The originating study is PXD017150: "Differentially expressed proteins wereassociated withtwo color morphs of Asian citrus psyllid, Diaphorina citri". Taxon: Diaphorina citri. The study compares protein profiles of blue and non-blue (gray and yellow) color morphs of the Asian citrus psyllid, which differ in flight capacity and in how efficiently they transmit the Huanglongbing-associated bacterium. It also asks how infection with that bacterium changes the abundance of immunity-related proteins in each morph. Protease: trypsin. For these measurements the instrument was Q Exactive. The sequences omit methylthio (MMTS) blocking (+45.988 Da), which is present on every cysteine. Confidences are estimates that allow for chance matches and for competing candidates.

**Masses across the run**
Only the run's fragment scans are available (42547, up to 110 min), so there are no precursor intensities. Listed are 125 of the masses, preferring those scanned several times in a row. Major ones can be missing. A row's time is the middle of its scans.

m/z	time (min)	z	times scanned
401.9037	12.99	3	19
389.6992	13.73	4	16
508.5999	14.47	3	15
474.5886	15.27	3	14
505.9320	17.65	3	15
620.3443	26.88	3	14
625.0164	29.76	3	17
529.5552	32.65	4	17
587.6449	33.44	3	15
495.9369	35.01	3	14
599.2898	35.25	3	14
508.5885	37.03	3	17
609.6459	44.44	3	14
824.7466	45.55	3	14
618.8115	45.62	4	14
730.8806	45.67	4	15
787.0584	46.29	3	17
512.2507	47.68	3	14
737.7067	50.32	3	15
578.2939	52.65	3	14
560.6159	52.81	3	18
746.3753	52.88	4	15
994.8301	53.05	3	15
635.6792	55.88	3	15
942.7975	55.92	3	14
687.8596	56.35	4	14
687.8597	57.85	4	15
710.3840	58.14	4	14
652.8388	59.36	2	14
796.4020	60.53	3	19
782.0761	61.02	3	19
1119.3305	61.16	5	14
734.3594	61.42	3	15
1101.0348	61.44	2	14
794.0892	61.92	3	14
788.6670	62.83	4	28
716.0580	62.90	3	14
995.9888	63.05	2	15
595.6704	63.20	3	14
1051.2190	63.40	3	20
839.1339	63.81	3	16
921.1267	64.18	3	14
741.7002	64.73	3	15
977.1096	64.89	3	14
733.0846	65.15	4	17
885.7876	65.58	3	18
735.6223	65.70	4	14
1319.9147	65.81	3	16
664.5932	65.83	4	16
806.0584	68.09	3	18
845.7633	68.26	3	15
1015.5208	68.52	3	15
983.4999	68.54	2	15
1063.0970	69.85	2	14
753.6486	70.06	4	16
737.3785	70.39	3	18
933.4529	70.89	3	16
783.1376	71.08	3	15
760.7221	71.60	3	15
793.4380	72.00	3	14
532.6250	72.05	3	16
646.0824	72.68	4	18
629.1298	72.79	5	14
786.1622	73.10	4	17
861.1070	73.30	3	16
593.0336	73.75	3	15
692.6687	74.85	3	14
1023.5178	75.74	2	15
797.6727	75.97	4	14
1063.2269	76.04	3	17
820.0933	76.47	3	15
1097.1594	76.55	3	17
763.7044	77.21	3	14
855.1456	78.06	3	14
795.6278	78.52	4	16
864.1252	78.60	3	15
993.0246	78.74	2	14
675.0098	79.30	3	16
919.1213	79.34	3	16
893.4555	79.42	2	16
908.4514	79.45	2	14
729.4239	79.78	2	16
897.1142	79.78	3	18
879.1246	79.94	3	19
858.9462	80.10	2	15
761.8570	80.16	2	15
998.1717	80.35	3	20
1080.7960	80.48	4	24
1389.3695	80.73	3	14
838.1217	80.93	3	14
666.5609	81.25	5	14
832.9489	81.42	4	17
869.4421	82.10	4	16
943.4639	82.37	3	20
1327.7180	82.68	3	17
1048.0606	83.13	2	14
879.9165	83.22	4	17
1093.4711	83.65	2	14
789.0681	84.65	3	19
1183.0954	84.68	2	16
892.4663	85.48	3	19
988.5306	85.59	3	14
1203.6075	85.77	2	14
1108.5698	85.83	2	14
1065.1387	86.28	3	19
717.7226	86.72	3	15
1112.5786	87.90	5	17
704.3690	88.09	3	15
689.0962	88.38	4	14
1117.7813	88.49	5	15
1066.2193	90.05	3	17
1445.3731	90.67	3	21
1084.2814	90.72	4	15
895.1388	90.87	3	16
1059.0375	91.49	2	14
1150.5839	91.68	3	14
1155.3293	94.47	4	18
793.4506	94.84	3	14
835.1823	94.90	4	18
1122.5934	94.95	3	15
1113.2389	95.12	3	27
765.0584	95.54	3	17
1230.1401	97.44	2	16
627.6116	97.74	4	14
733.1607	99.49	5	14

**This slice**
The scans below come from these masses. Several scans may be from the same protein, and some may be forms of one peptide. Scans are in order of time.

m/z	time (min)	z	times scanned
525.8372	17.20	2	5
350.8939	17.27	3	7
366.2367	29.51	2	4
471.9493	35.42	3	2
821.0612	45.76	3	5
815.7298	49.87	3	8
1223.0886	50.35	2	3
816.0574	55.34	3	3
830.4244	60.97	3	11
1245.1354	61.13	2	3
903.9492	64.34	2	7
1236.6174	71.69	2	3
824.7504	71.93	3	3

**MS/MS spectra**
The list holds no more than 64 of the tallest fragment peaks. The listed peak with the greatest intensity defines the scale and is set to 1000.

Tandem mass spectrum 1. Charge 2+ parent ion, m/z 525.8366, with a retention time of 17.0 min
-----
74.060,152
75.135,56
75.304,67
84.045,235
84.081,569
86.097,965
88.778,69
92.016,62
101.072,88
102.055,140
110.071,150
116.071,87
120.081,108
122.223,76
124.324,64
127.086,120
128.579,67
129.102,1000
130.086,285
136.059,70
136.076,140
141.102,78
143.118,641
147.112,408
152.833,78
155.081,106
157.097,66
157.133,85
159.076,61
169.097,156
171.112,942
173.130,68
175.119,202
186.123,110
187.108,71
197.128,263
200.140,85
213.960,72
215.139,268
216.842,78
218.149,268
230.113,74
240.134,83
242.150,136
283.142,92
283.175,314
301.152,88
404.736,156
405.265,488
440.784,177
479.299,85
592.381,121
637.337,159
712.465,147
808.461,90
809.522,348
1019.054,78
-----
Interpretation: GLAPGKPVIAK
Estimated confidence: 98%
Explained peaks: 84.081 (imm K-NH3) | 86.097 (imm L/I) | 127.086 (int. PG-CO) | 129.102 (y1-H2O) | 130.086 (y1-NH3) | 141.102 (int. AP-CO) | 143.118 (a2) | 147.112 (y1) | 155.081 (int. PG) | 169.097 (int. AP) | 171.112 (b2) | 186.123 (int. GK) | 197.128 (int. PV) | 200.140 (y2-H2O) | 218.149 (y2) | 242.150 (b3) | 283.175 (int. PGK) | 405.265 (y8(2+)) | 440.784 (y9(2+)) | 479.299 (int. PGKPV) | 592.381 (int. PGKPVI) | 712.465 (y7) | 809.522 (y8)

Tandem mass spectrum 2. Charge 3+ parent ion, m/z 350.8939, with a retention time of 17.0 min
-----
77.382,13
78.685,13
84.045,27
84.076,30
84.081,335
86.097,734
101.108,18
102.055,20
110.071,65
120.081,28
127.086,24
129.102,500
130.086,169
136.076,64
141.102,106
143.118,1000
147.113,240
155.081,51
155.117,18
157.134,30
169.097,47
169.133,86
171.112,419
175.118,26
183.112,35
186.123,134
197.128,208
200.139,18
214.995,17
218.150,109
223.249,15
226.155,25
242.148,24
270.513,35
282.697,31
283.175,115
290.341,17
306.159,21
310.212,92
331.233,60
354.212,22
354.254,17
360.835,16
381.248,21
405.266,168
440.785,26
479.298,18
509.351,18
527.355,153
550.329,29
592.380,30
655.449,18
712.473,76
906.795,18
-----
The same neutral mass as scan 1, in a different charge state and at about the same time. Shared peaks include that scan's b2, b3, y1, y2, y7, y8(2+) and y9(2+).
Interpretation: GLAPGKPVIAK
Estimated confidence: 99%
Explained peaks: 84.081 (imm K-NH3) | 86.097 (imm L/I) | 101.108 (imm K) | 127.086 (int. PG-CO) | 129.102 (y1-H2O) | 130.086 (y1-NH3) | 141.102 (int. AP-CO) | 143.118 (a2) | 147.113 (y1) | 155.081 (int. PG) | 169.097 (int. AP) | 169.133 (int. PV-CO) | 171.112 (b2) | 186.123 (int. GK) | 197.128 (int. PV) | 200.139 (y2-H2O) | 218.150 (y2) | 226.155 (int. KP) | 242.148 (b3) | 270.513 (y8(3+)) | 283.175 (int. PGK) | 310.212 (int. PVI) | 331.233 (y3) | 354.212 (int. APGK) | 381.248 (int. PVIA) | 405.266 (y8(2+)) | 440.785 (y9(2+)) | 479.298 (int. PGKPV) | 527.355 (y5) | 592.380 (int. PGKPVI) | 655.449 (y6) | 712.473 (y7)

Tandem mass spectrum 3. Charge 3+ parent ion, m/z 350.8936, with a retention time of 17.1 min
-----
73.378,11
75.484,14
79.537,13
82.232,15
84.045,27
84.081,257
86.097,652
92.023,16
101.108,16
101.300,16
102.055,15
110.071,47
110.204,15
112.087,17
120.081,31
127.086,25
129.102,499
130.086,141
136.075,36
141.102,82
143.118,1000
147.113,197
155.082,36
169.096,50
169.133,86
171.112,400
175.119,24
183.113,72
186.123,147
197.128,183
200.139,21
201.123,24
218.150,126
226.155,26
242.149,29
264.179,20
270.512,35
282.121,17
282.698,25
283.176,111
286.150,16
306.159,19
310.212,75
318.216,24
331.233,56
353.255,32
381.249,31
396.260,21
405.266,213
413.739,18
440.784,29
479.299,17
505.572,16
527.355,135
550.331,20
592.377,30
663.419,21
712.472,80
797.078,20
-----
The same neutral mass as scan 1, in a different charge state and at about the same time. Recurring here: scan 1's b2, b3, y1, y2, y7, y8(2+) and y9(2+).
Interpretation: GLAPGKPVIAK
Estimated confidence: 99%
Explained peaks: 84.081 (imm K-NH3) | 86.097 (imm L/I) | 101.108 (imm K) | 127.086 (int. PG-CO) | 129.102 (y1-H2O) | 130.086 (y1-NH3) | 141.102 (int. AP-CO) | 143.118 (a2) | 147.113 (y1) | 155.082 (int. PG) | 169.096 (int. AP) | 169.133 (int. PV-CO) | 171.112 (b2) | 186.123 (int. GK) | 197.128 (int. PV) | 200.139 (y2-H2O) | 201.123 (y2-NH3) | 218.150 (y2) | 226.155 (int. KP) | 242.149 (b3) | 264.179 (y5(2+)) | 270.512 (y8(3+)) | 283.176 (int. PGK) | 310.212 (int. PVI) | 331.233 (y3) | 381.249 (int. PVIA) | 405.266 (y8(2+)) | 440.784 (y9(2+)) | 479.299 (int. PGKPV) | 527.355 (y5) | 592.377 (int. PGKPVI) | 712.472 (y7)

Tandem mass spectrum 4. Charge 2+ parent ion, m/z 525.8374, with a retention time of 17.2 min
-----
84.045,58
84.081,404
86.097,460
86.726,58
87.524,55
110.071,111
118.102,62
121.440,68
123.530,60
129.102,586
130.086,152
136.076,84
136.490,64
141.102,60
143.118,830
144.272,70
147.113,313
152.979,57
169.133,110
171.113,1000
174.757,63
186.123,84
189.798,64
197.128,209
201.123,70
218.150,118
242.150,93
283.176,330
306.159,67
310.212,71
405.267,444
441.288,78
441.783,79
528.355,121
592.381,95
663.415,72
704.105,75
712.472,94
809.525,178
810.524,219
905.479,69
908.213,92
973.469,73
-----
Same neutral mass as scan 2, in a different charge state and at about the same time. Shared peaks include that scan's b2, b3, y1, y2, y7 and y8(2+).
Interpretation: GLAPGKPVIAK
Estimated confidence: 99%
Explained peaks: 84.081 (imm K-NH3) | 86.097 (imm L/I) | 129.102 (y1-H2O) | 130.086 (y1-NH3) | 143.118 (a2) | 147.113 (y1) | 169.133 (int. PV-CO) | 171.113 (b2) | 186.123 (int. GK) | 197.128 (int. PV) | 201.123 (y2-NH3) | 218.150 (y2) | 242.150 (b3) | 283.176 (int. PGK) | 310.212 (int. PVI) | 405.267 (y8(2+)) | 592.381 (int. PGKPVI) | 712.472 (y7) | 809.525 (y8)

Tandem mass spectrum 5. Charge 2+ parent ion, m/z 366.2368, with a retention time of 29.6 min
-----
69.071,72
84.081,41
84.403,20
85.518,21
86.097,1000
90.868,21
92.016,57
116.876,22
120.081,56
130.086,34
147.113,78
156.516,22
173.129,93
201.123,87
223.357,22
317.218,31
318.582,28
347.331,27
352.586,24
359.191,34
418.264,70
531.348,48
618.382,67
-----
Interpretation: ISITGLK
Estimated confidence: 98%
Explained peaks: 84.081 (imm K-NH3) | 86.097 (imm L/I) | 130.086 (y1-NH3) | 147.113 (y1) | 173.129 (a2) | 201.123 (b2) | 317.218 (y3) | 359.191 (int. SITG) | 418.264 (y4) | 531.348 (y5) | 618.382 (y6)

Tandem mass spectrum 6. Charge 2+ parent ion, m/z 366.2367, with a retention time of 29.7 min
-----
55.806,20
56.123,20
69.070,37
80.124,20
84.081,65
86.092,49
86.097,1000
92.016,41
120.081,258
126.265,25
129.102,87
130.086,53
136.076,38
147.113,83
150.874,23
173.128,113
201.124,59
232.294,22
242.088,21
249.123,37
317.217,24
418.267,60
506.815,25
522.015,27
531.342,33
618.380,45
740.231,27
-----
Same precursor as scan 5 and at about the same time. The peaks in common include that scan's b2, y1, y3, y4, y5 and y6.
Interpretation: ISITGLK
Estimated confidence: 98%
Explained peaks: 84.081 (imm K-NH3) | 86.097 (imm L/I) | 129.102 (y1-H2O) | 130.086 (y1-NH3) | 147.113 (y1) | 173.128 (a2) | 201.124 (b2) | 317.217 (y3) | 418.267 (y4) | 531.342 (y5) | 618.380 (y6)

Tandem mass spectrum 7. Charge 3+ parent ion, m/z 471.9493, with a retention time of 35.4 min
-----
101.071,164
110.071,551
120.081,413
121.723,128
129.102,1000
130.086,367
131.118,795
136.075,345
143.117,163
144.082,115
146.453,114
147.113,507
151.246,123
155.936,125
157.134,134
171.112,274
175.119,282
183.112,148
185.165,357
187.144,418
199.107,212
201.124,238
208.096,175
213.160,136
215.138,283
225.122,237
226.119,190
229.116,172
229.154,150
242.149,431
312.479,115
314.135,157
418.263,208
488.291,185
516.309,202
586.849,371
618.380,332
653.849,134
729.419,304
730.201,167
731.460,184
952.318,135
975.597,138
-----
Against scan 5, this peptide measures about 682.37 Da heavier. The peaks in common include scan 5's y1, y4 and y6.
Interpretation: IQPTDKISITGLK
Estimated confidence: 90%
Explained peaks: 101.071 (imm Q) | 129.102 (y1-H2O) | 130.086 (y1-NH3) | 147.113 (y1) | 201.124 (y4-NH3(2+)) | 225.122 (b2-NH3) | 242.149 (b2) | 314.135 (int. PTD) | 418.263 (y4) | 586.849 (y11(2+)) | 618.380 (y6) | 731.460 (y7)

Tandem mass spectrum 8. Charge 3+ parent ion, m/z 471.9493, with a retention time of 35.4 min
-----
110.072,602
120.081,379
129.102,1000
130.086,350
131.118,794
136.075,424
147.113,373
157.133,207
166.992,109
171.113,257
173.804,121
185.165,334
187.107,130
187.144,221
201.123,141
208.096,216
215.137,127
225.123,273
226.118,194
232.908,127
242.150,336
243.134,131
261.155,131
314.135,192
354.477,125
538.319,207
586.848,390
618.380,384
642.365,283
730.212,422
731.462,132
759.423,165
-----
The same precursor as scan 7 and at about the same time. The peaks in common include that scan's b2, y1, y6, y7 and y11(2+).
Interpretation: IQPTDKISITGLK
Estimated confidence: 90%
Explained peaks: 129.102 (y1-H2O) | 130.086 (y1-NH3) | 147.113 (y1) | 201.123 (y4-NH3(2+)) | 225.123 (b2-NH3) | 242.150 (b2) | 314.135 (int. PTD) | 538.319 (y10(2+)) | 586.848 (y11(2+)) | 618.380 (y6) | 642.365 (y12-NH3(2+)) | 731.462 (y7)

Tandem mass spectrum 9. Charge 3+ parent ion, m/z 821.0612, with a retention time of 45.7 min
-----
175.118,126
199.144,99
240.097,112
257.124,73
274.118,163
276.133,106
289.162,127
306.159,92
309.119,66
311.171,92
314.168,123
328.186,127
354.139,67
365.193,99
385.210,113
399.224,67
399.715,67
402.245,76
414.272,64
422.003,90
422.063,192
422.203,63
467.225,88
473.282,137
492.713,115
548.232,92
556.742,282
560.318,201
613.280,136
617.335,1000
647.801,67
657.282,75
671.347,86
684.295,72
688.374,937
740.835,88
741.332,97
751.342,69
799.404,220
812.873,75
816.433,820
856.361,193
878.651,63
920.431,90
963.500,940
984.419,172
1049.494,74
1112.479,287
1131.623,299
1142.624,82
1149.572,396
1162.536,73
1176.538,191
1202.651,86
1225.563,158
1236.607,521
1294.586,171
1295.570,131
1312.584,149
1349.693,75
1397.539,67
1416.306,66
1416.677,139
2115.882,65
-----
Interpretation: LNHTM[Oxidation]NEQQISWFQAGSALNR
Estimated confidence: 99%
Explained peaks: 175.118 (y1) | 257.124 (int. QQ) | 274.118 (int. SW) | 276.133 (int. FQ) | 289.162 (y2) | 365.193 (b3) | 399.715 (y8-H2O(2+)) | 402.245 (y3) | 473.282 (y4) | 492.713 (b8(2+)) | 548.232 (b9-NH3(2+)) | 556.742 (b9(2+)) | 560.318 (y5) | 613.280 (b5) | 617.335 (y6) | 647.801 (b11-H2O(2+)) | 671.347 (y7-NH3) | 688.374 (y7) | 740.835 (b12-H2O(2+)) | 741.332 (b12-NH3(2+)) | 799.404 (y8-NH3) | 816.433 (y8) | 856.361 (b7) | 963.500 (y9) | 984.419 (b8) | 1112.479 (b9) | 1149.572 (y10) | 1225.563 (b10) | 1236.607 (y11) | 1294.586 (b11-H2O) | 1295.570 (b11-NH3) | 1312.584 (b11) | 1349.693 (y12)

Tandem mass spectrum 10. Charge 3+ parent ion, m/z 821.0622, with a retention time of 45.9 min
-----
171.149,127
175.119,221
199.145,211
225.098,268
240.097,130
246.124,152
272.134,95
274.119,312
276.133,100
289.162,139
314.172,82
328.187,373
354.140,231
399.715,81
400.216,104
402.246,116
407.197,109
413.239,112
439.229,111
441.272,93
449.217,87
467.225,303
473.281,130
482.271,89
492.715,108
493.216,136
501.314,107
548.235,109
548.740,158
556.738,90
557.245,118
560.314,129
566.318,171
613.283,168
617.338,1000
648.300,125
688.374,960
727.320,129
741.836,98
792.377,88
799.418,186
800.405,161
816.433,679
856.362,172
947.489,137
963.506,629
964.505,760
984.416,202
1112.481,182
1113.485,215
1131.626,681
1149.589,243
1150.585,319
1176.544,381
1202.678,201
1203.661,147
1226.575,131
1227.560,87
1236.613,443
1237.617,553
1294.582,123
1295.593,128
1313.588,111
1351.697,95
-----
Same precursor as scan 9 and at about the same time. Recurring here: scan 9's y4, y5, y6, y7, y8, y9, y10 and y11.
Interpretation: LNHTM[Oxidation]NEQQISWFQAGSALNR
Estimated confidence: 99%
Explained peaks: 175.119 (y1) | 246.124 (int. SW-CO) | 272.134 (y2-NH3) | 274.119 (int. SW) | 276.133 (int. FQ) | 289.162 (y2) | 399.715 (y8-H2O(2+)) | 402.246 (y3) | 449.217 (b4-NH3) | 473.281 (y4) | 492.715 (b8(2+)) | 548.235 (b9-NH3(2+)) | 556.738 (b9(2+)) | 557.245 (b9(2+) iso1) | 560.314 (y5) | 613.283 (b5) | 617.338 (y6) | 688.374 (y7) | 727.320 (b6) | 816.433 (y8) | 856.362 (b7) | 963.506 (y9) | 964.505 (y9 iso1) | 984.416 (b8) | 1112.481 (b9) | 1113.485 (b9 iso1) | 1149.589 (y10) | 1150.585 (y10 iso1) | 1236.613 (y11) | 1237.617 (y11 iso1) | 1294.582 (b11-H2O) | 1295.593 (b11-H2O iso1)

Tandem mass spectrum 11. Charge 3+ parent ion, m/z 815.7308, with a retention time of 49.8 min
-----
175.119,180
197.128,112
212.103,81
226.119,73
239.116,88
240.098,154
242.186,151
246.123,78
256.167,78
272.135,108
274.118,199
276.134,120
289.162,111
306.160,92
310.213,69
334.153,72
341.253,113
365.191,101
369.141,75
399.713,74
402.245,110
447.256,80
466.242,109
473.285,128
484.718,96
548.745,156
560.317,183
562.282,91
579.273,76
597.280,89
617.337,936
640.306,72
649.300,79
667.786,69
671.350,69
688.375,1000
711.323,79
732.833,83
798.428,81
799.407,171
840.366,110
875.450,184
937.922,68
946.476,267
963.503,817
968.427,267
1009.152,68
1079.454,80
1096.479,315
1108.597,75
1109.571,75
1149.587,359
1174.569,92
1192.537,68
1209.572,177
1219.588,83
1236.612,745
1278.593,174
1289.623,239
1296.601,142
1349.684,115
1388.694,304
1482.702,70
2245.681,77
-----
Compared with scan 9, this peptide measures about 15.99 Da lighter. Recurring here: that scan's y4, y5, y6, y7, y9, y10, y11 and y12. Moved by the same mass, divided by the ion's charge: scan 9's b5 to 597.280, b7 to 840.366, b8 to 968.427, b8(2+) to 484.718, b9 to 1096.479.
Interpretation: LNHTMNEQQISWFQAGSALNR
Estimated confidence: 99%
Explained peaks: 175.119 (y1) | 239.116 (int. HT) | 246.123 (int. SW-CO) | 272.135 (y2-NH3) | 274.118 (int. SW) | 276.134 (int. FQ) | 289.162 (y2) | 306.160 (int. WF-CO) | 334.153 (int. WF) | 365.191 (b3) | 399.713 (y8-H2O(2+)) | 402.245 (y3) | 466.242 (b4) | 473.285 (y4) | 484.718 (b8(2+)) | 548.745 (b9(2+)) | 560.317 (y5) | 579.273 (b5-H2O) | 597.280 (b5) | 617.337 (y6) | 671.350 (y7-NH3) | 688.375 (y7) | 711.323 (b6) | 732.833 (b12-H2O(2+)) | 798.428 (y8-H2O) | 799.407 (y8-NH3) | 840.366 (b7) | 946.476 (y9-NH3) | 963.503 (y9) | 968.427 (b8) | 1079.454 (b9-NH3) | 1096.479 (b9) | 1149.587 (y10) | 1192.537 (b10-NH3) | 1209.572 (b10) | 1219.588 (y11-NH3) | 1236.612 (y11) | 1278.593 (b11-H2O) | 1296.601 (b11) | 1349.684 (y12)

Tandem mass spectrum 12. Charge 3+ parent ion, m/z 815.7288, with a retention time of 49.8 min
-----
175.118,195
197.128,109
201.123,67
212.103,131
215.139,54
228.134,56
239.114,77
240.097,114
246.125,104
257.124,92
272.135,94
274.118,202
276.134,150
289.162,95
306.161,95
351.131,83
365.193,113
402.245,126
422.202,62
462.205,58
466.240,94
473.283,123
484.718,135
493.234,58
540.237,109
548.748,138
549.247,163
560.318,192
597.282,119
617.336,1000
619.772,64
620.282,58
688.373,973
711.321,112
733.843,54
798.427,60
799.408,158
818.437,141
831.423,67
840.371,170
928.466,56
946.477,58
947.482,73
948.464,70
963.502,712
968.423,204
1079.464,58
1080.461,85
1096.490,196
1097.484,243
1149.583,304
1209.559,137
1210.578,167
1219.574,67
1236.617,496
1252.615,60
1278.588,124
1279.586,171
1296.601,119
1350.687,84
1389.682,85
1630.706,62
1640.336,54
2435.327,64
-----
Same precursor as scan 11 and at about the same time. The peaks in common include that scan's y3, y4, y5, y6, y7, y9, y10 and y11.
Interpretation: LNHTMNEQQISWFQAGSALNR
Estimated confidence: 99%
Explained peaks: 175.118 (y1) | 201.123 (int. IS) | 228.134 (b2) | 239.114 (int. HT) | 246.125 (int. SW-CO) | 257.124 (int. QQ) | 272.135 (y2-NH3) | 274.118 (int. SW) | 276.134 (int. FQ) | 289.162 (y2) | 365.193 (b3) | 402.245 (y3) | 466.240 (b4) | 473.283 (y4) | 484.718 (b8(2+)) | 540.237 (b9-NH3(2+)) | 548.748 (b9(2+)) | 549.247 (int. SWFQ) | 560.318 (y5) | 597.282 (b5) | 617.336 (y6) | 688.373 (y7) | 711.321 (b6) | 798.427 (y8-H2O) | 799.408 (y8-NH3) | 840.371 (b7) | 946.477 (y9-NH3) | 963.502 (y9) | 968.423 (b8) | 1079.464 (b9-NH3) | 1096.490 (b9) | 1097.484 (b9 iso1) | 1149.583 (y10) | 1209.559 (b10) | 1219.574 (y11-NH3) | 1236.617 (y11) | 1278.588 (b11-H2O) | 1279.586 (b11-NH3) | 1296.601 (b11)

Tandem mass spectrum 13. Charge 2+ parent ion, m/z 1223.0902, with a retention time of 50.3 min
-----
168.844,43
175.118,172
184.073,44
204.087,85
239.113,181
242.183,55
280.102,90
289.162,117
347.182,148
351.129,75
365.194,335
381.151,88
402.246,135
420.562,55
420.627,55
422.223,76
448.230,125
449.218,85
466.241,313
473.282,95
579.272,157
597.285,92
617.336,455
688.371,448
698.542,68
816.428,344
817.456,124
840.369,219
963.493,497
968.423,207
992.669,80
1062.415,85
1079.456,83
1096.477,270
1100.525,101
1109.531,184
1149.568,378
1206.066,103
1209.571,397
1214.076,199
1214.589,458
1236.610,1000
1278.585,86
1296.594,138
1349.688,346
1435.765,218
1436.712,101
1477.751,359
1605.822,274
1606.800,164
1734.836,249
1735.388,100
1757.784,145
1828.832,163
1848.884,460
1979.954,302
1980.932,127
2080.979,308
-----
Same neutral mass as scan 12, at another charge and at about the same time. Shared peaks include that scan's y2, y3, y4, y6, y7, y9, y10 and y11.
Interpretation: LNHTMNEQQISWFQAGSALNR
Estimated confidence: 99%
Explained peaks: 175.118 (y1) | 239.113 (int. HT) | 289.162 (y2) | 347.182 (b3-H2O) | 365.194 (b3) | 402.246 (y3) | 448.230 (b4-H2O) | 449.218 (b4-NH3) | 466.241 (b4) | 473.282 (y4) | 579.272 (b5-H2O) | 597.285 (b5) | 617.336 (y6) | 688.371 (y7) | 816.428 (y8) | 840.369 (b7) | 963.493 (y9) | 968.423 (b8) | 1079.456 (b9-NH3) | 1096.477 (b9) | 1100.525 (y19-H2O(2+)) | 1109.531 (y19(2+)) | 1149.568 (y10) | 1209.571 (b10) | 1214.076 (parent-H2O(2+)) | 1214.589 (parent-NH3(2+)) | 1236.610 (y11) | 1278.585 (b11-H2O) | 1296.594 (b11) | 1349.688 (y12) | 1477.751 (y13) | 1605.822 (y14) | 1734.836 (y15) | 1757.784 (b14) | 1828.832 (b15) | 1848.884 (y16) | 1979.954 (y17) | 2080.979 (y18)

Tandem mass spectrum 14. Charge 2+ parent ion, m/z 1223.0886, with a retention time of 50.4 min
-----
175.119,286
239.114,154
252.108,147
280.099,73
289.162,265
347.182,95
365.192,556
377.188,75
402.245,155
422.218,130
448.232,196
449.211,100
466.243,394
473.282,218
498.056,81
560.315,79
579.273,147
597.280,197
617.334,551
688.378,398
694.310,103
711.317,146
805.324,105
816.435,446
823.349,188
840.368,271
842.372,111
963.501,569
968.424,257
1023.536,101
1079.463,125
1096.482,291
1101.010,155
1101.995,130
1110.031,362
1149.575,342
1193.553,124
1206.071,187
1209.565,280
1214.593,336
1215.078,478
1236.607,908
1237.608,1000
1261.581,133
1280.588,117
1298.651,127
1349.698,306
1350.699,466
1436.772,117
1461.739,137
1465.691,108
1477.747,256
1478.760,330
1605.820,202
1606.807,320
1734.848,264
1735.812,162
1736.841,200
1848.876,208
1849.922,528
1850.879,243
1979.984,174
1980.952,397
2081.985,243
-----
Same neutral mass as scan 12, at another charge. Shared peaks include that scan's y3, y4, y5, y6, y7, y9, y10 and y11.
Interpretation: LNHTMNEQQISWFQAGSALNR
Estimated confidence: 99%
Explained peaks: 175.119 (y1) | 239.114 (int. HT) | 252.108 (int. NH) | 289.162 (y2) | 347.182 (b3-H2O) | 365.192 (b3) | 402.245 (y3) | 448.232 (b4-H2O) | 449.211 (b4-NH3) | 466.243 (b4) | 473.282 (y4) | 560.315 (y5) | 579.273 (b5-H2O) | 597.280 (b5) | 617.334 (y6) | 688.378 (y7) | 711.317 (b6) | 816.435 (y8) | 823.349 (b7-NH3) | 840.368 (b7) | 963.501 (y9) | 968.424 (b8) | 1079.463 (b9-NH3) | 1096.482 (b9) | 1101.010 (y19-NH3(2+)) | 1149.575 (y10) | 1209.565 (b10) | 1214.593 (parent-NH3(2+)) | 1236.607 (y11) | 1237.608 (y11 iso1) | 1349.698 (y12) | 1350.699 (y12 iso1) | 1477.747 (y13) | 1478.760 (y13 iso1) | 1605.820 (y14) | 1734.848 (y15) | 1848.876 (y16)

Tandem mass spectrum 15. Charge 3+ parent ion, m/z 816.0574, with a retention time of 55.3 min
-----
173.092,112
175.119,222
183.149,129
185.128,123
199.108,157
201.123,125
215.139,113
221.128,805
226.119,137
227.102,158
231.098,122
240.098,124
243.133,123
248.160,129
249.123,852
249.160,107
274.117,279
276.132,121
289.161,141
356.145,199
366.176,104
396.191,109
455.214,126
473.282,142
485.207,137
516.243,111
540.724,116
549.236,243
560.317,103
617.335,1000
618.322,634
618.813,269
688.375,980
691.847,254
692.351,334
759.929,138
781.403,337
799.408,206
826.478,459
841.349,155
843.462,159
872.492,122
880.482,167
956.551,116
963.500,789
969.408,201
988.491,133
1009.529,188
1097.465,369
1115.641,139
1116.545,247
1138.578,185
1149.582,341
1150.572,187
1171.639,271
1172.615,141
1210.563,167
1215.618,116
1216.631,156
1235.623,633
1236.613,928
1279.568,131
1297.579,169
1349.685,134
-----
Against scan 11, the neutral mass is about 0.98 Da heavier. Recurring here: scan 11's y4, y5, y6, y7, y9, y10, y11 and y12. Moved by the same mass, divided by the ion's charge: that scan's b3 to 366.176, b7 to 841.349, b8 to 969.408, b8(2+) to 485.207, b9 to 1097.465.
Interpretation: LN[Deamidated]HTMNEQQISWFQAGSALNR
Estimated confidence: 90%
Explained peaks: 175.119 (y1) | 185.128 (int. AL) | 201.123 (a2) | 274.117 (int. SW) | 276.132 (int. FQ) | 289.161 (y2) | 366.176 (b3) | 473.282 (y4) | 485.207 (b8(2+)) | 540.724 (b9-NH3(2+)) | 549.236 (b9(2+)) | 560.317 (y5) | 617.335 (y6) | 618.813 (y11(2+)) | 688.375 (y7) | 799.408 (y8-NH3) | 841.349 (b7) | 963.500 (y9) | 969.408 (b8) | 1097.465 (b9) | 1149.582 (y10) | 1236.613 (y11) | 1279.568 (b11-H2O) | 1297.579 (b11) | 1349.685 (y12)

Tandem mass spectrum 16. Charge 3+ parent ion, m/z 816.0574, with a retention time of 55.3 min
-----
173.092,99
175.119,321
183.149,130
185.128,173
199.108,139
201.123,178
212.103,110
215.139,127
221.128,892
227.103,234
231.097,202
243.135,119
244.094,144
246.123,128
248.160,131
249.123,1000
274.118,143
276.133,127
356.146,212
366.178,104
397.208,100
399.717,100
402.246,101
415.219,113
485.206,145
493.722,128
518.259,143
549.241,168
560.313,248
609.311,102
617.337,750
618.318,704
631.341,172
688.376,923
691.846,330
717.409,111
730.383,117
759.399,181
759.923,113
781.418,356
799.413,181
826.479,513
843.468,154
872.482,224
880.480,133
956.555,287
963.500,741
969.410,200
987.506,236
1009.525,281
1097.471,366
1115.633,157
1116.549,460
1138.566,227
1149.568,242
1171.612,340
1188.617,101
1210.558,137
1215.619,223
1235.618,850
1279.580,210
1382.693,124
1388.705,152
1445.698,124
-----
The same precursor as scan 15 and at about the same time. Recurring here: that scan's b9, b9(2+), y1, y5, y6, y7, y9 and y10.
Interpretation: LN[Deamidated]HTMNEQQISWFQAGSALNR
Estimated confidence: 90%
Explained peaks: 175.119 (y1) | 201.123 (a2) | 366.178 (b3) | 399.717 (y8-H2O(2+)) | 402.246 (y3) | 485.206 (b8(2+)) | 549.241 (b9(2+)) | 560.313 (y5) | 617.337 (y6) | 688.376 (y7) | 730.383 (y13-H2O(2+)) | 799.413 (y8-NH3) | 963.500 (y9) | 969.410 (b8) | 1097.471 (b9) | 1149.568 (y10) | 1210.558 (b10) | 1279.580 (b11-H2O)

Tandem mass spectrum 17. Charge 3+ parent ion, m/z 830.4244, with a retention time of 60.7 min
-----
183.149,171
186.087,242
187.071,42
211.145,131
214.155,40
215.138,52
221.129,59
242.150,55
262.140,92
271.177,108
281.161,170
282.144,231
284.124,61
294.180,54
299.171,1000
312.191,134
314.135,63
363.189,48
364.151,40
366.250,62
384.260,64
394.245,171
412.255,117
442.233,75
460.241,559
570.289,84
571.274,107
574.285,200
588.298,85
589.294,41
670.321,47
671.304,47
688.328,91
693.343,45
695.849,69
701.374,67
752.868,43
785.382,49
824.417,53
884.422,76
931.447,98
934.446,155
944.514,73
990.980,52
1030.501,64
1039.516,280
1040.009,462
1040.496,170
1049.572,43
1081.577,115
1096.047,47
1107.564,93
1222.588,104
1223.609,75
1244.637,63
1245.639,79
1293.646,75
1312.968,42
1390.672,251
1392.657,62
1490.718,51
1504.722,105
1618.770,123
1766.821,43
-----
Interpretation: QGLLPLTFDNPADYDKIQPTDK
Estimated confidence: 99%
Explained peaks: 183.149 (int. LP-CO) | 186.087 (b2) | 187.071 (int. AD) | 211.145 (int. LP) | 214.155 (int. IQ-CO) | 215.138 (int. LT) | 242.150 (int. IQ) | 262.140 (y2) | 271.177 (a3) | 281.161 (b3-H2O) | 282.144 (b3-NH3) | 284.124 (int. PAD) | 294.180 (int. PLT-H2O) | 299.171 (b3) | 312.191 (int. PLT) | 314.135 (int. PTD) | 363.189 (y3) | 364.151 (int. TFD) | 384.260 (a4) | 394.245 (b4-H2O) | 412.255 (b4) | 442.233 (y4-H2O) | 460.241 (y4) | 570.289 (y5-H2O) | 571.274 (y5-NH3) | 574.285 (int. PLTFD) | 588.298 (y5) | 688.328 (int. PLTFDN) | 695.849 (y12(2+)) | 701.374 (y6) | 752.868 (y13(2+)) | 824.417 (parent-H2O(3+)) | 934.446 (y16(2+)) | 944.514 (y8) | 990.980 (y17(2+)) | 1030.501 (y18-H2O(2+)) | 1039.516 (y18(2+)) | 1040.009 (y18(2+) iso1) | 1081.577 (b10-H2O) | 1096.047 (y19(2+)) | 1107.564 (y9) | 1222.588 (y10) | 1293.646 (y11) | 1390.672 (y12) | 1504.722 (y13) | 1766.821 (y15)

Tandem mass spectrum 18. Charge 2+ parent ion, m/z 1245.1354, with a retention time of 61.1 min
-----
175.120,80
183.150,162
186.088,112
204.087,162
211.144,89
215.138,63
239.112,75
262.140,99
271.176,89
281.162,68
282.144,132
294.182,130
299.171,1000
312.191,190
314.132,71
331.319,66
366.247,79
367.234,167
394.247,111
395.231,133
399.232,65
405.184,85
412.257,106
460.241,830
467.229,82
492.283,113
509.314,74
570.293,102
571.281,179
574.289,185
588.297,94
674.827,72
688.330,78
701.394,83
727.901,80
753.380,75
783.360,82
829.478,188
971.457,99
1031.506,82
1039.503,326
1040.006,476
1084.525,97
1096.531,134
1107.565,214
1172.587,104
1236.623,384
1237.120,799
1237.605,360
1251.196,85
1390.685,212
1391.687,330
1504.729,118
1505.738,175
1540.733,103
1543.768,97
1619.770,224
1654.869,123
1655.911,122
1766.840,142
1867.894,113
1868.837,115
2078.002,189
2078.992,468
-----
The same neutral mass as scan 17, in a different charge state and at about the same time. The peaks in common include scan 17's y2, y4, y5, y9, y12, y13, y15 and y18(2+).
Interpretation: QGLLPLTFDNPADYDKIQPTDK
Estimated confidence: 99%
Explained peaks: 183.150 (int. LP-CO) | 186.088 (b2) | 211.144 (int. LP) | 215.138 (int. LT) | 262.140 (y2) | 271.176 (a3) | 281.162 (b3-H2O) | 282.144 (b3-NH3) | 294.182 (int. PLT-H2O) | 299.171 (b3) | 312.191 (int. PLT) | 394.247 (b4-H2O) | 395.231 (b4-NH3) | 412.257 (b4) | 460.241 (y4) | 492.283 (b5-NH3) | 509.314 (b5) | 570.293 (y5-H2O) | 571.281 (y5-NH3) | 574.289 (int. PLTFD) | 588.297 (y5) | 688.330 (int. PLTFDN) | 701.394 (y6) | 829.478 (y7) | 1039.503 (y18(2+)) | 1040.006 (y18(2+) iso1) | 1107.565 (y9) | 1172.587 (y21-NH3(2+)) | 1236.623 (parent-NH3(2+)) | 1237.120 (parent-NH3(2+) iso1) | 1390.685 (y12) | 1391.687 (y12 iso1) | 1504.729 (y13) | 1505.738 (y13 iso1) | 1619.770 (y14) | 1766.840 (y15) | 1867.894 (y16) | 2078.002 (y18)

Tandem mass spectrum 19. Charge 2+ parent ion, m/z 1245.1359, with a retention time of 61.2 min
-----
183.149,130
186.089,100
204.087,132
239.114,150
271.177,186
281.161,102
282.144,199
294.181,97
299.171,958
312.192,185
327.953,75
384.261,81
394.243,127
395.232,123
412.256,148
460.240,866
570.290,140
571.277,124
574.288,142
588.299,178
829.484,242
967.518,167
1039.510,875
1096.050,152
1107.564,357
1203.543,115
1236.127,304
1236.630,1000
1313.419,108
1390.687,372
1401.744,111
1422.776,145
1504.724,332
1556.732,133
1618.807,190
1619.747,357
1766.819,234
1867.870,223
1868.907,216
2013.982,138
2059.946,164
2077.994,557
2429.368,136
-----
The same precursor as scan 18 and at about the same time. Recurring here: scan 18's y9, y12, y13, y14, y15, y16, y18 and y18(2+).
Interpretation: QGLLPLTFDNPADYDKIQPTDK
Estimated confidence: 99%
Explained peaks: 186.089 (b2) | 271.177 (a3) | 281.161 (b3-H2O) | 282.144 (b3-NH3) | 294.181 (int. PLT-H2O) | 299.171 (b3) | 312.192 (int. PLT) | 384.261 (a4) | 394.243 (b4-H2O) | 395.232 (b4-NH3) | 412.256 (b4) | 460.240 (y4) | 570.290 (y5-H2O) | 571.277 (y5-NH3) | 574.288 (int. PLTFD) | 588.299 (y5) | 829.484 (y7) | 967.518 (b9-H2O) | 1039.510 (y18(2+)) | 1096.050 (y19(2+)) | 1107.564 (y9) | 1236.127 (parent-H2O(2+)) | 1236.630 (parent-NH3(2+)) | 1390.687 (y12) | 1504.724 (y13) | 1619.747 (y14) | 1766.819 (y15) | 1867.870 (y16) | 2077.994 (y18)

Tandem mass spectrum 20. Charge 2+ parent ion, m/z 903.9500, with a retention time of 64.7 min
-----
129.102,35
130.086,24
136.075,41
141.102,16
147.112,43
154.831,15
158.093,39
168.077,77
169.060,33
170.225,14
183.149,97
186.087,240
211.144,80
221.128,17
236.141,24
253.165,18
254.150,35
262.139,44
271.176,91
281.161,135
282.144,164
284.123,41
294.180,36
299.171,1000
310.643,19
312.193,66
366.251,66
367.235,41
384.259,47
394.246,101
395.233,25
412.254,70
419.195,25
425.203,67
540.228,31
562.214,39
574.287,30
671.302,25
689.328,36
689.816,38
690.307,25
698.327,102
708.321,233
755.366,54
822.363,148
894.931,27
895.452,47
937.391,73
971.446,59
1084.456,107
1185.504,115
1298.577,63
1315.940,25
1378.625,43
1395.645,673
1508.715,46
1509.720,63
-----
Against scan 17, this peptide measures about 682.37 Da lighter. The peaks in common include scan 17's b2, b3, b4 and y2. Shifted by that mass: that scan's y9 to 425.203 (y3 here), y10 to 540.228 (y4 here), y12 to 708.321 (y6 here), y13 to 822.363 (y7 here), y15 to 1084.456 (y9 here).
Interpretation: QGLLPLTFDNPADYDK
Estimated confidence: 99%
Explained peaks: 129.102 (y1-H2O) | 130.086 (y1-NH3) | 136.075 (imm Y) | 147.112 (y1) | 158.093 (a2) | 168.077 (b2-H2O) | 169.060 (b2-NH3) | 183.149 (int. LP-CO) | 186.087 (b2) | 211.144 (int. LP) | 262.139 (y2) | 271.176 (a3) | 281.161 (b3-H2O) | 282.144 (b3-NH3) | 284.123 (int. PAD) | 294.180 (int. PLT-H2O) | 299.171 (b3) | 312.193 (int. PLT) | 384.259 (a4) | 394.246 (b4-H2O) | 395.233 (b4-NH3) | 412.254 (b4) | 425.203 (y3) | 540.228 (y4) | 562.214 (int. PADYD) | 574.287 (int. PLTFD) | 689.328 (y12-H2O(2+)) | 689.816 (y12-NH3(2+)) | 690.307 (y6-H2O) | 698.327 (y12(2+)) | 708.321 (y6) | 822.363 (y7) | 894.931 (parent-H2O(2+)) | 937.391 (y8) | 1084.456 (y9) | 1185.504 (y10) | 1298.577 (y11) | 1378.625 (y12-NH3) | 1395.645 (y12) | 1508.715 (y13) | 1509.720 (y13 iso1)

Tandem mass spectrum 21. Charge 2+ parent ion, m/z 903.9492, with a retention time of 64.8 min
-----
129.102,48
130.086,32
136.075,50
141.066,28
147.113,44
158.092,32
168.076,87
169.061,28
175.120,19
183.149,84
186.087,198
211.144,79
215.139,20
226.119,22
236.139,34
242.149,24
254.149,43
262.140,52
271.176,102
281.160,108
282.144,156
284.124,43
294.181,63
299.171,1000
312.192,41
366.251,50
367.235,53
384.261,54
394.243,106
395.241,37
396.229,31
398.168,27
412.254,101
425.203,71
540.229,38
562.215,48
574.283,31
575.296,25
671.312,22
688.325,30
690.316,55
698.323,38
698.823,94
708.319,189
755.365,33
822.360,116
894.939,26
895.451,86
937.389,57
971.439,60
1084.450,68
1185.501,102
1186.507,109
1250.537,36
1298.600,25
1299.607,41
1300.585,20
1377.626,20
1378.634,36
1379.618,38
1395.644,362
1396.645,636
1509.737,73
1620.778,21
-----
The same precursor as scan 20 and at about the same time. Shared peaks include scan 20's y6, y7, y8, y9, y10, y11, y12 and y12(2+).
Interpretation: QGLLPLTFDNPADYDK
Estimated confidence: 99%
Explained peaks: 129.102 (y1-H2O) | 130.086 (y1-NH3) | 136.075 (imm Y) | 147.113 (y1) | 158.092 (a2) | 168.076 (b2-H2O) | 169.061 (b2-NH3) | 183.149 (int. LP-CO) | 186.087 (b2) | 211.144 (int. LP) | 215.139 (int. LT) | 262.140 (y2) | 271.176 (a3) | 281.160 (b3-H2O) | 282.144 (b3-NH3) | 284.124 (int. PAD) | 294.181 (int. PLT-H2O) | 299.171 (b3) | 312.192 (int. PLT) | 384.261 (a4) | 394.243 (b4-H2O) | 398.168 (int. DNPA) | 412.254 (b4) | 425.203 (y3) | 540.229 (y4) | 562.215 (int. PADYD) | 574.283 (int. PLTFD) | 688.325 (int. PLTFDN) | 698.323 (y12(2+)) | 708.319 (y6) | 822.360 (y7) | 894.939 (parent-H2O(2+)) | 937.389 (y8) | 1084.450 (y9) | 1185.501 (y10) | 1186.507 (y10 iso1) | 1298.600 (y11) | 1377.626 (y12-H2O) | 1395.644 (y12)

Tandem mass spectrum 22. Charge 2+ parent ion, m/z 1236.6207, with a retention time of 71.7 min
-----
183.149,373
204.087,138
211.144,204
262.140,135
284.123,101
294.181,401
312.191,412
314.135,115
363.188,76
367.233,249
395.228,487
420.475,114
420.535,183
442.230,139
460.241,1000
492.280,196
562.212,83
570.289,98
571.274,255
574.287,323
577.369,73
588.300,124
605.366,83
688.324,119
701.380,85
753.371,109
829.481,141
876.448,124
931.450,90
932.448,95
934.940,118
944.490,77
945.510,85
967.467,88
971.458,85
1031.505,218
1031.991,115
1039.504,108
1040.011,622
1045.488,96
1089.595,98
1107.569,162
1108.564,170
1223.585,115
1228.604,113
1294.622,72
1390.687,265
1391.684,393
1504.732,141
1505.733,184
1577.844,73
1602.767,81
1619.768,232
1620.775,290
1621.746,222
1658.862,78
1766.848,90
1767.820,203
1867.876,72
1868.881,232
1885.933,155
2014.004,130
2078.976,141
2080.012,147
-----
Against scan 17, this peptide measures about 17.02 Da lighter. Shared peaks include that scan's y3, y4, y5, y6, y9, y12, y13 and y18(2+). Shifted by that mass: scan 17's b4 to 395.228.
Interpretation: [Gln->pyro-Glu]-QGLLPLTFDNPADYDKIQPTDK
Estimated confidence: 99%
Explained peaks: 262.140 (y2) | 284.123 (int. PAD) | 294.181 (int. PLT-H2O) | 312.191 (int. PLT) | 314.135 (int. PTD) | 363.188 (y3) | 367.233 (a4) | 395.228 (b4) | 442.230 (y4-H2O) | 460.241 (y4) | 492.280 (b5) | 562.212 (int. PADYD) | 570.289 (y5-H2O) | 571.274 (y5-NH3) | 574.287 (int. PLTFD) | 577.369 (a6) | 588.300 (y5) | 605.366 (b6) | 701.380 (y6) | 829.481 (y7) | 1039.504 (y18(2+)) | 1107.569 (y9) | 1108.564 (y9 iso1) | 1390.687 (y12) | 1391.684 (y12 iso1) | 1504.732 (y13) | 1505.733 (y13 iso1) | 1619.768 (y14) | 1620.775 (y14 iso1) | 1867.876 (y16)

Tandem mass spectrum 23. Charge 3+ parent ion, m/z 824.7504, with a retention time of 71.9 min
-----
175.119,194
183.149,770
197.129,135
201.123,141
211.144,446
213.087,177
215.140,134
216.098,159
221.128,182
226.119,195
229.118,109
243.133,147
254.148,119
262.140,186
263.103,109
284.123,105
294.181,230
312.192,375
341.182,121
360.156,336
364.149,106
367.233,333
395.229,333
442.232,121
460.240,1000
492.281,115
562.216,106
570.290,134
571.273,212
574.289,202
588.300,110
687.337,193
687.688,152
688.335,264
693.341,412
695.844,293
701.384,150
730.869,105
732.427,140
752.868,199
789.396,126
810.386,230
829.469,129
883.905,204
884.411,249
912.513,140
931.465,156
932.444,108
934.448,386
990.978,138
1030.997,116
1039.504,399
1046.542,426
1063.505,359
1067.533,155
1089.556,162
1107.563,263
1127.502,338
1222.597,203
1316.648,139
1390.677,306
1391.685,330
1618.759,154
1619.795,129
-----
Same neutral mass as scan 22, in a different charge state and at about the same time. Recurring here: scan 22's y2, y4, y5, y6, y7, y9, y12 and y18(2+).
Interpretation: [Gln->pyro-Glu]-QGLLPLTFDNPADYDKIQPTDK
Estimated confidence: 99%
Explained peaks: 183.149 (int. LP-CO) | 197.129 (int. LT-H2O) | 211.144 (int. LP) | 215.140 (int. LT) | 226.119 (int. QP) | 254.148 (a3) | 262.140 (y2) | 263.103 (int. FD) | 284.123 (int. PAD) | 294.181 (int. PLT-H2O) | 312.192 (int. PLT) | 364.149 (int. TFD) | 367.233 (a4) | 395.229 (b4) | 442.232 (y4-H2O) | 460.240 (y4) | 492.281 (b5) | 562.216 (int. PADYD) | 570.290 (y5-H2O) | 571.273 (y5-NH3) | 574.289 (int. PLTFD) | 588.300 (y5) | 687.337 (y12-NH3(2+)) | 688.335 (int. PLTFDN) | 695.844 (y12(2+)) | 701.384 (y6) | 752.868 (y13(2+)) | 810.386 (y14(2+)) | 829.469 (y7) | 883.905 (y15(2+)) | 884.411 (y15(2+) iso1) | 934.448 (y16(2+)) | 990.978 (y17(2+)) | 1030.997 (y18-NH3(2+)) | 1039.504 (y18(2+)) | 1046.542 (b19-H2O(2+)) | 1089.556 (y9-H2O) | 1107.563 (y9) | 1222.597 (y10) | 1390.677 (y12) | 1391.685 (y12 iso1)

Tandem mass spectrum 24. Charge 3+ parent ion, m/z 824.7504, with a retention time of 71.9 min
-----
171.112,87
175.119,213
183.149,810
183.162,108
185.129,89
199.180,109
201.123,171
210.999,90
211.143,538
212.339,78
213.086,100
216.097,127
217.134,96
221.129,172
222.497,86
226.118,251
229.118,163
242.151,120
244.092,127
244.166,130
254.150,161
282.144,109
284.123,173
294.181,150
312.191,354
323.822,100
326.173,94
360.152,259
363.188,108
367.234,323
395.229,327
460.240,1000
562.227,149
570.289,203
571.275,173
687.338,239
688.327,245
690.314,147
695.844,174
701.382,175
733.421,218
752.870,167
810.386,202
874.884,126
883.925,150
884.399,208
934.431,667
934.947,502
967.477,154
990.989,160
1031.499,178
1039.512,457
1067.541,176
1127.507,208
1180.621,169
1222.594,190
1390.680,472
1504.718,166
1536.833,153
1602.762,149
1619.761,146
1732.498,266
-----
The same precursor as scan 23 and at about the same time. The peaks in common include scan 23's y12, y12(2+), y13(2+), y14(2+), y15(2+), y16(2+), y17(2+) and y18(2+).
Interpretation: [Gln->pyro-Glu]-QGLLPLTFDNPADYDKIQPTDK
Estimated confidence: 99%
Explained peaks: 171.112 (int. GL) | 183.149 (int. LP-CO) | 211.143 (int. LP) | 226.118 (int. QP) | 242.151 (int. IQ) | 254.150 (a3) | 282.144 (b3) | 284.123 (int. PAD) | 294.181 (int. PLT-H2O) | 312.191 (int. PLT) | 363.188 (y3) | 367.234 (a4) | 395.229 (b4) | 460.240 (y4) | 570.289 (y5-H2O) | 571.275 (y5-NH3) | 687.338 (y12-NH3(2+)) | 688.327 (int. PLTFDN) | 695.844 (y12(2+)) | 701.382 (y6) | 752.870 (y13(2+)) | 810.386 (y14(2+)) | 883.925 (y15(2+)) | 934.431 (y16(2+)) | 990.989 (y17(2+)) | 1039.512 (y18(2+)) | 1222.594 (y10) | 1390.680 (y12) | 1504.718 (y13) | 1619.761 (y14)

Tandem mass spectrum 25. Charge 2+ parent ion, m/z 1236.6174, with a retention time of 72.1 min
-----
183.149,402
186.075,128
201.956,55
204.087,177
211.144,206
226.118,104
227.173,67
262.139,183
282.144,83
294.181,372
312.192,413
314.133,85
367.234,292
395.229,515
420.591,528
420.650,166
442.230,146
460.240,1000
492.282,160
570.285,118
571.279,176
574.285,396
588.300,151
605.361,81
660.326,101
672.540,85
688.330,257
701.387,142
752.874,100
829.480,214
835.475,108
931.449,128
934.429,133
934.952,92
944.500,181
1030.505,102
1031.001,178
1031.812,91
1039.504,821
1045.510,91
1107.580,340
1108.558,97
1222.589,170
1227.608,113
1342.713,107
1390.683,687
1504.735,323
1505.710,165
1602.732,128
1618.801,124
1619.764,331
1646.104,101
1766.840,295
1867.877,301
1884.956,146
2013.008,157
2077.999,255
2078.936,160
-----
Same precursor as scan 22 and at about the same time. Recurring here: scan 22's y6, y7, y9, y12, y13, y14, y16 and y18(2+).
Interpretation: [Gln->pyro-Glu]-QGLLPLTFDNPADYDKIQPTDK
Estimated confidence: 99%
Explained peaks: 183.149 (int. LP-CO) | 211.144 (int. LP) | 226.118 (int. QP) | 227.173 (int. LL) | 262.139 (y2) | 282.144 (b3) | 294.181 (int. PLT-H2O) | 312.192 (int. PLT) | 314.133 (int. PTD) | 367.234 (a4) | 395.229 (b4) | 442.230 (y4-H2O) | 460.240 (y4) | 492.282 (b5) | 570.285 (y5-H2O) | 571.279 (y5-NH3) | 574.285 (int. PLTFD) | 588.300 (y5) | 605.361 (b6) | 688.330 (int. PLTFDN) | 701.387 (y6) | 752.874 (y13(2+)) | 829.480 (y7) | 835.475 (b8-H2O) | 934.429 (y16(2+)) | 944.500 (y8) | 1030.505 (y18-H2O(2+)) | 1031.001 (y18-NH3(2+)) | 1039.504 (y18(2+)) | 1107.580 (y9) | 1222.589 (y10) | 1227.608 (parent-H2O(2+)) | 1390.683 (y12) | 1504.735 (y13) | 1602.732 (y14-NH3) | 1619.764 (y14) | 1766.840 (y15) | 1867.877 (y16) | 1884.956 (b17) | 2013.008 (b18) | 2077.999 (y18)

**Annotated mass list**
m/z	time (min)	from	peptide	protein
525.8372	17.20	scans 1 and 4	GLAPGKPVIAK	Aconitate hydratase, mitochondrial (A0A3Q0IZI1)
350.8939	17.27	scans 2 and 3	GLAPGKPVIAK	Aconitate hydratase, mitochondrial (A0A3Q0IZI1)
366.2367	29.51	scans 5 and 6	ISITGLK	Aconitate hydratase, mitochondrial (A0A3Q0IZI1)
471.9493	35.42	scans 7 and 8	IQPTDKISITGLK	Aconitate hydratase, mitochondrial (A0A3Q0IZI1)
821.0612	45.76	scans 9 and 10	LNHTM[Oxidation]NEQQISWFQAGSALNR	Aconitate hydratase, mitochondrial (A0A3Q0IZI1)
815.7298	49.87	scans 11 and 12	LNHTMNEQQISWFQAGSALNR	Aconitate hydratase, mitochondrial (A0A3Q0IZI1)
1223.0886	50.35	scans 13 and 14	LNHTMNEQQISWFQAGSALNR	Aconitate hydratase, mitochondrial (A0A3Q0IZI1)
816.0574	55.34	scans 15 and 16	LN[Deamidated]HTMNEQQISWFQAGSALNR	Aconitate hydratase, mitochondrial (A0A3Q0IZI1)
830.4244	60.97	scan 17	QGLLPLTFDNPADYDKIQPTDK	Aconitate hydratase, mitochondrial (A0A3Q0IZI1)
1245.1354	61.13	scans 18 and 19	QGLLPLTFDNPADYDKIQPTDK	Aconitate hydratase, mitochondrial (A0A3Q0IZI1)
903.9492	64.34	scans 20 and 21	QGLLPLTFDNPADYDK	Aconitate hydratase, mitochondrial (A0A3Q0IZI1)
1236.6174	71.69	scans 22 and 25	[Gln->pyro-Glu]-QGLLPLTFDNPADYDKIQPTDK	Aconitate hydratase, mitochondrial (A0A3Q0IZI1)
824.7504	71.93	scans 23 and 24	[Gln->pyro-Glu]-QGLLPLTFDNPADYDKIQPTDK	Aconitate hydratase, mitochondrial (A0A3Q0IZI1)

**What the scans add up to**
- Scans 1, 2, 3, 4, 5, 6, 7, 8, 9, 10, 11, 12, 13, 14, 15, 16, 17, 18, 19, 20, 21, 22, 23, 24 and 25: 6 peptides of Aconitate hydratase, mitochondrial (LOC103510188, A0A3Q0IZI1). These scans cover residues 708-747 and 760-780 of its 788 residues.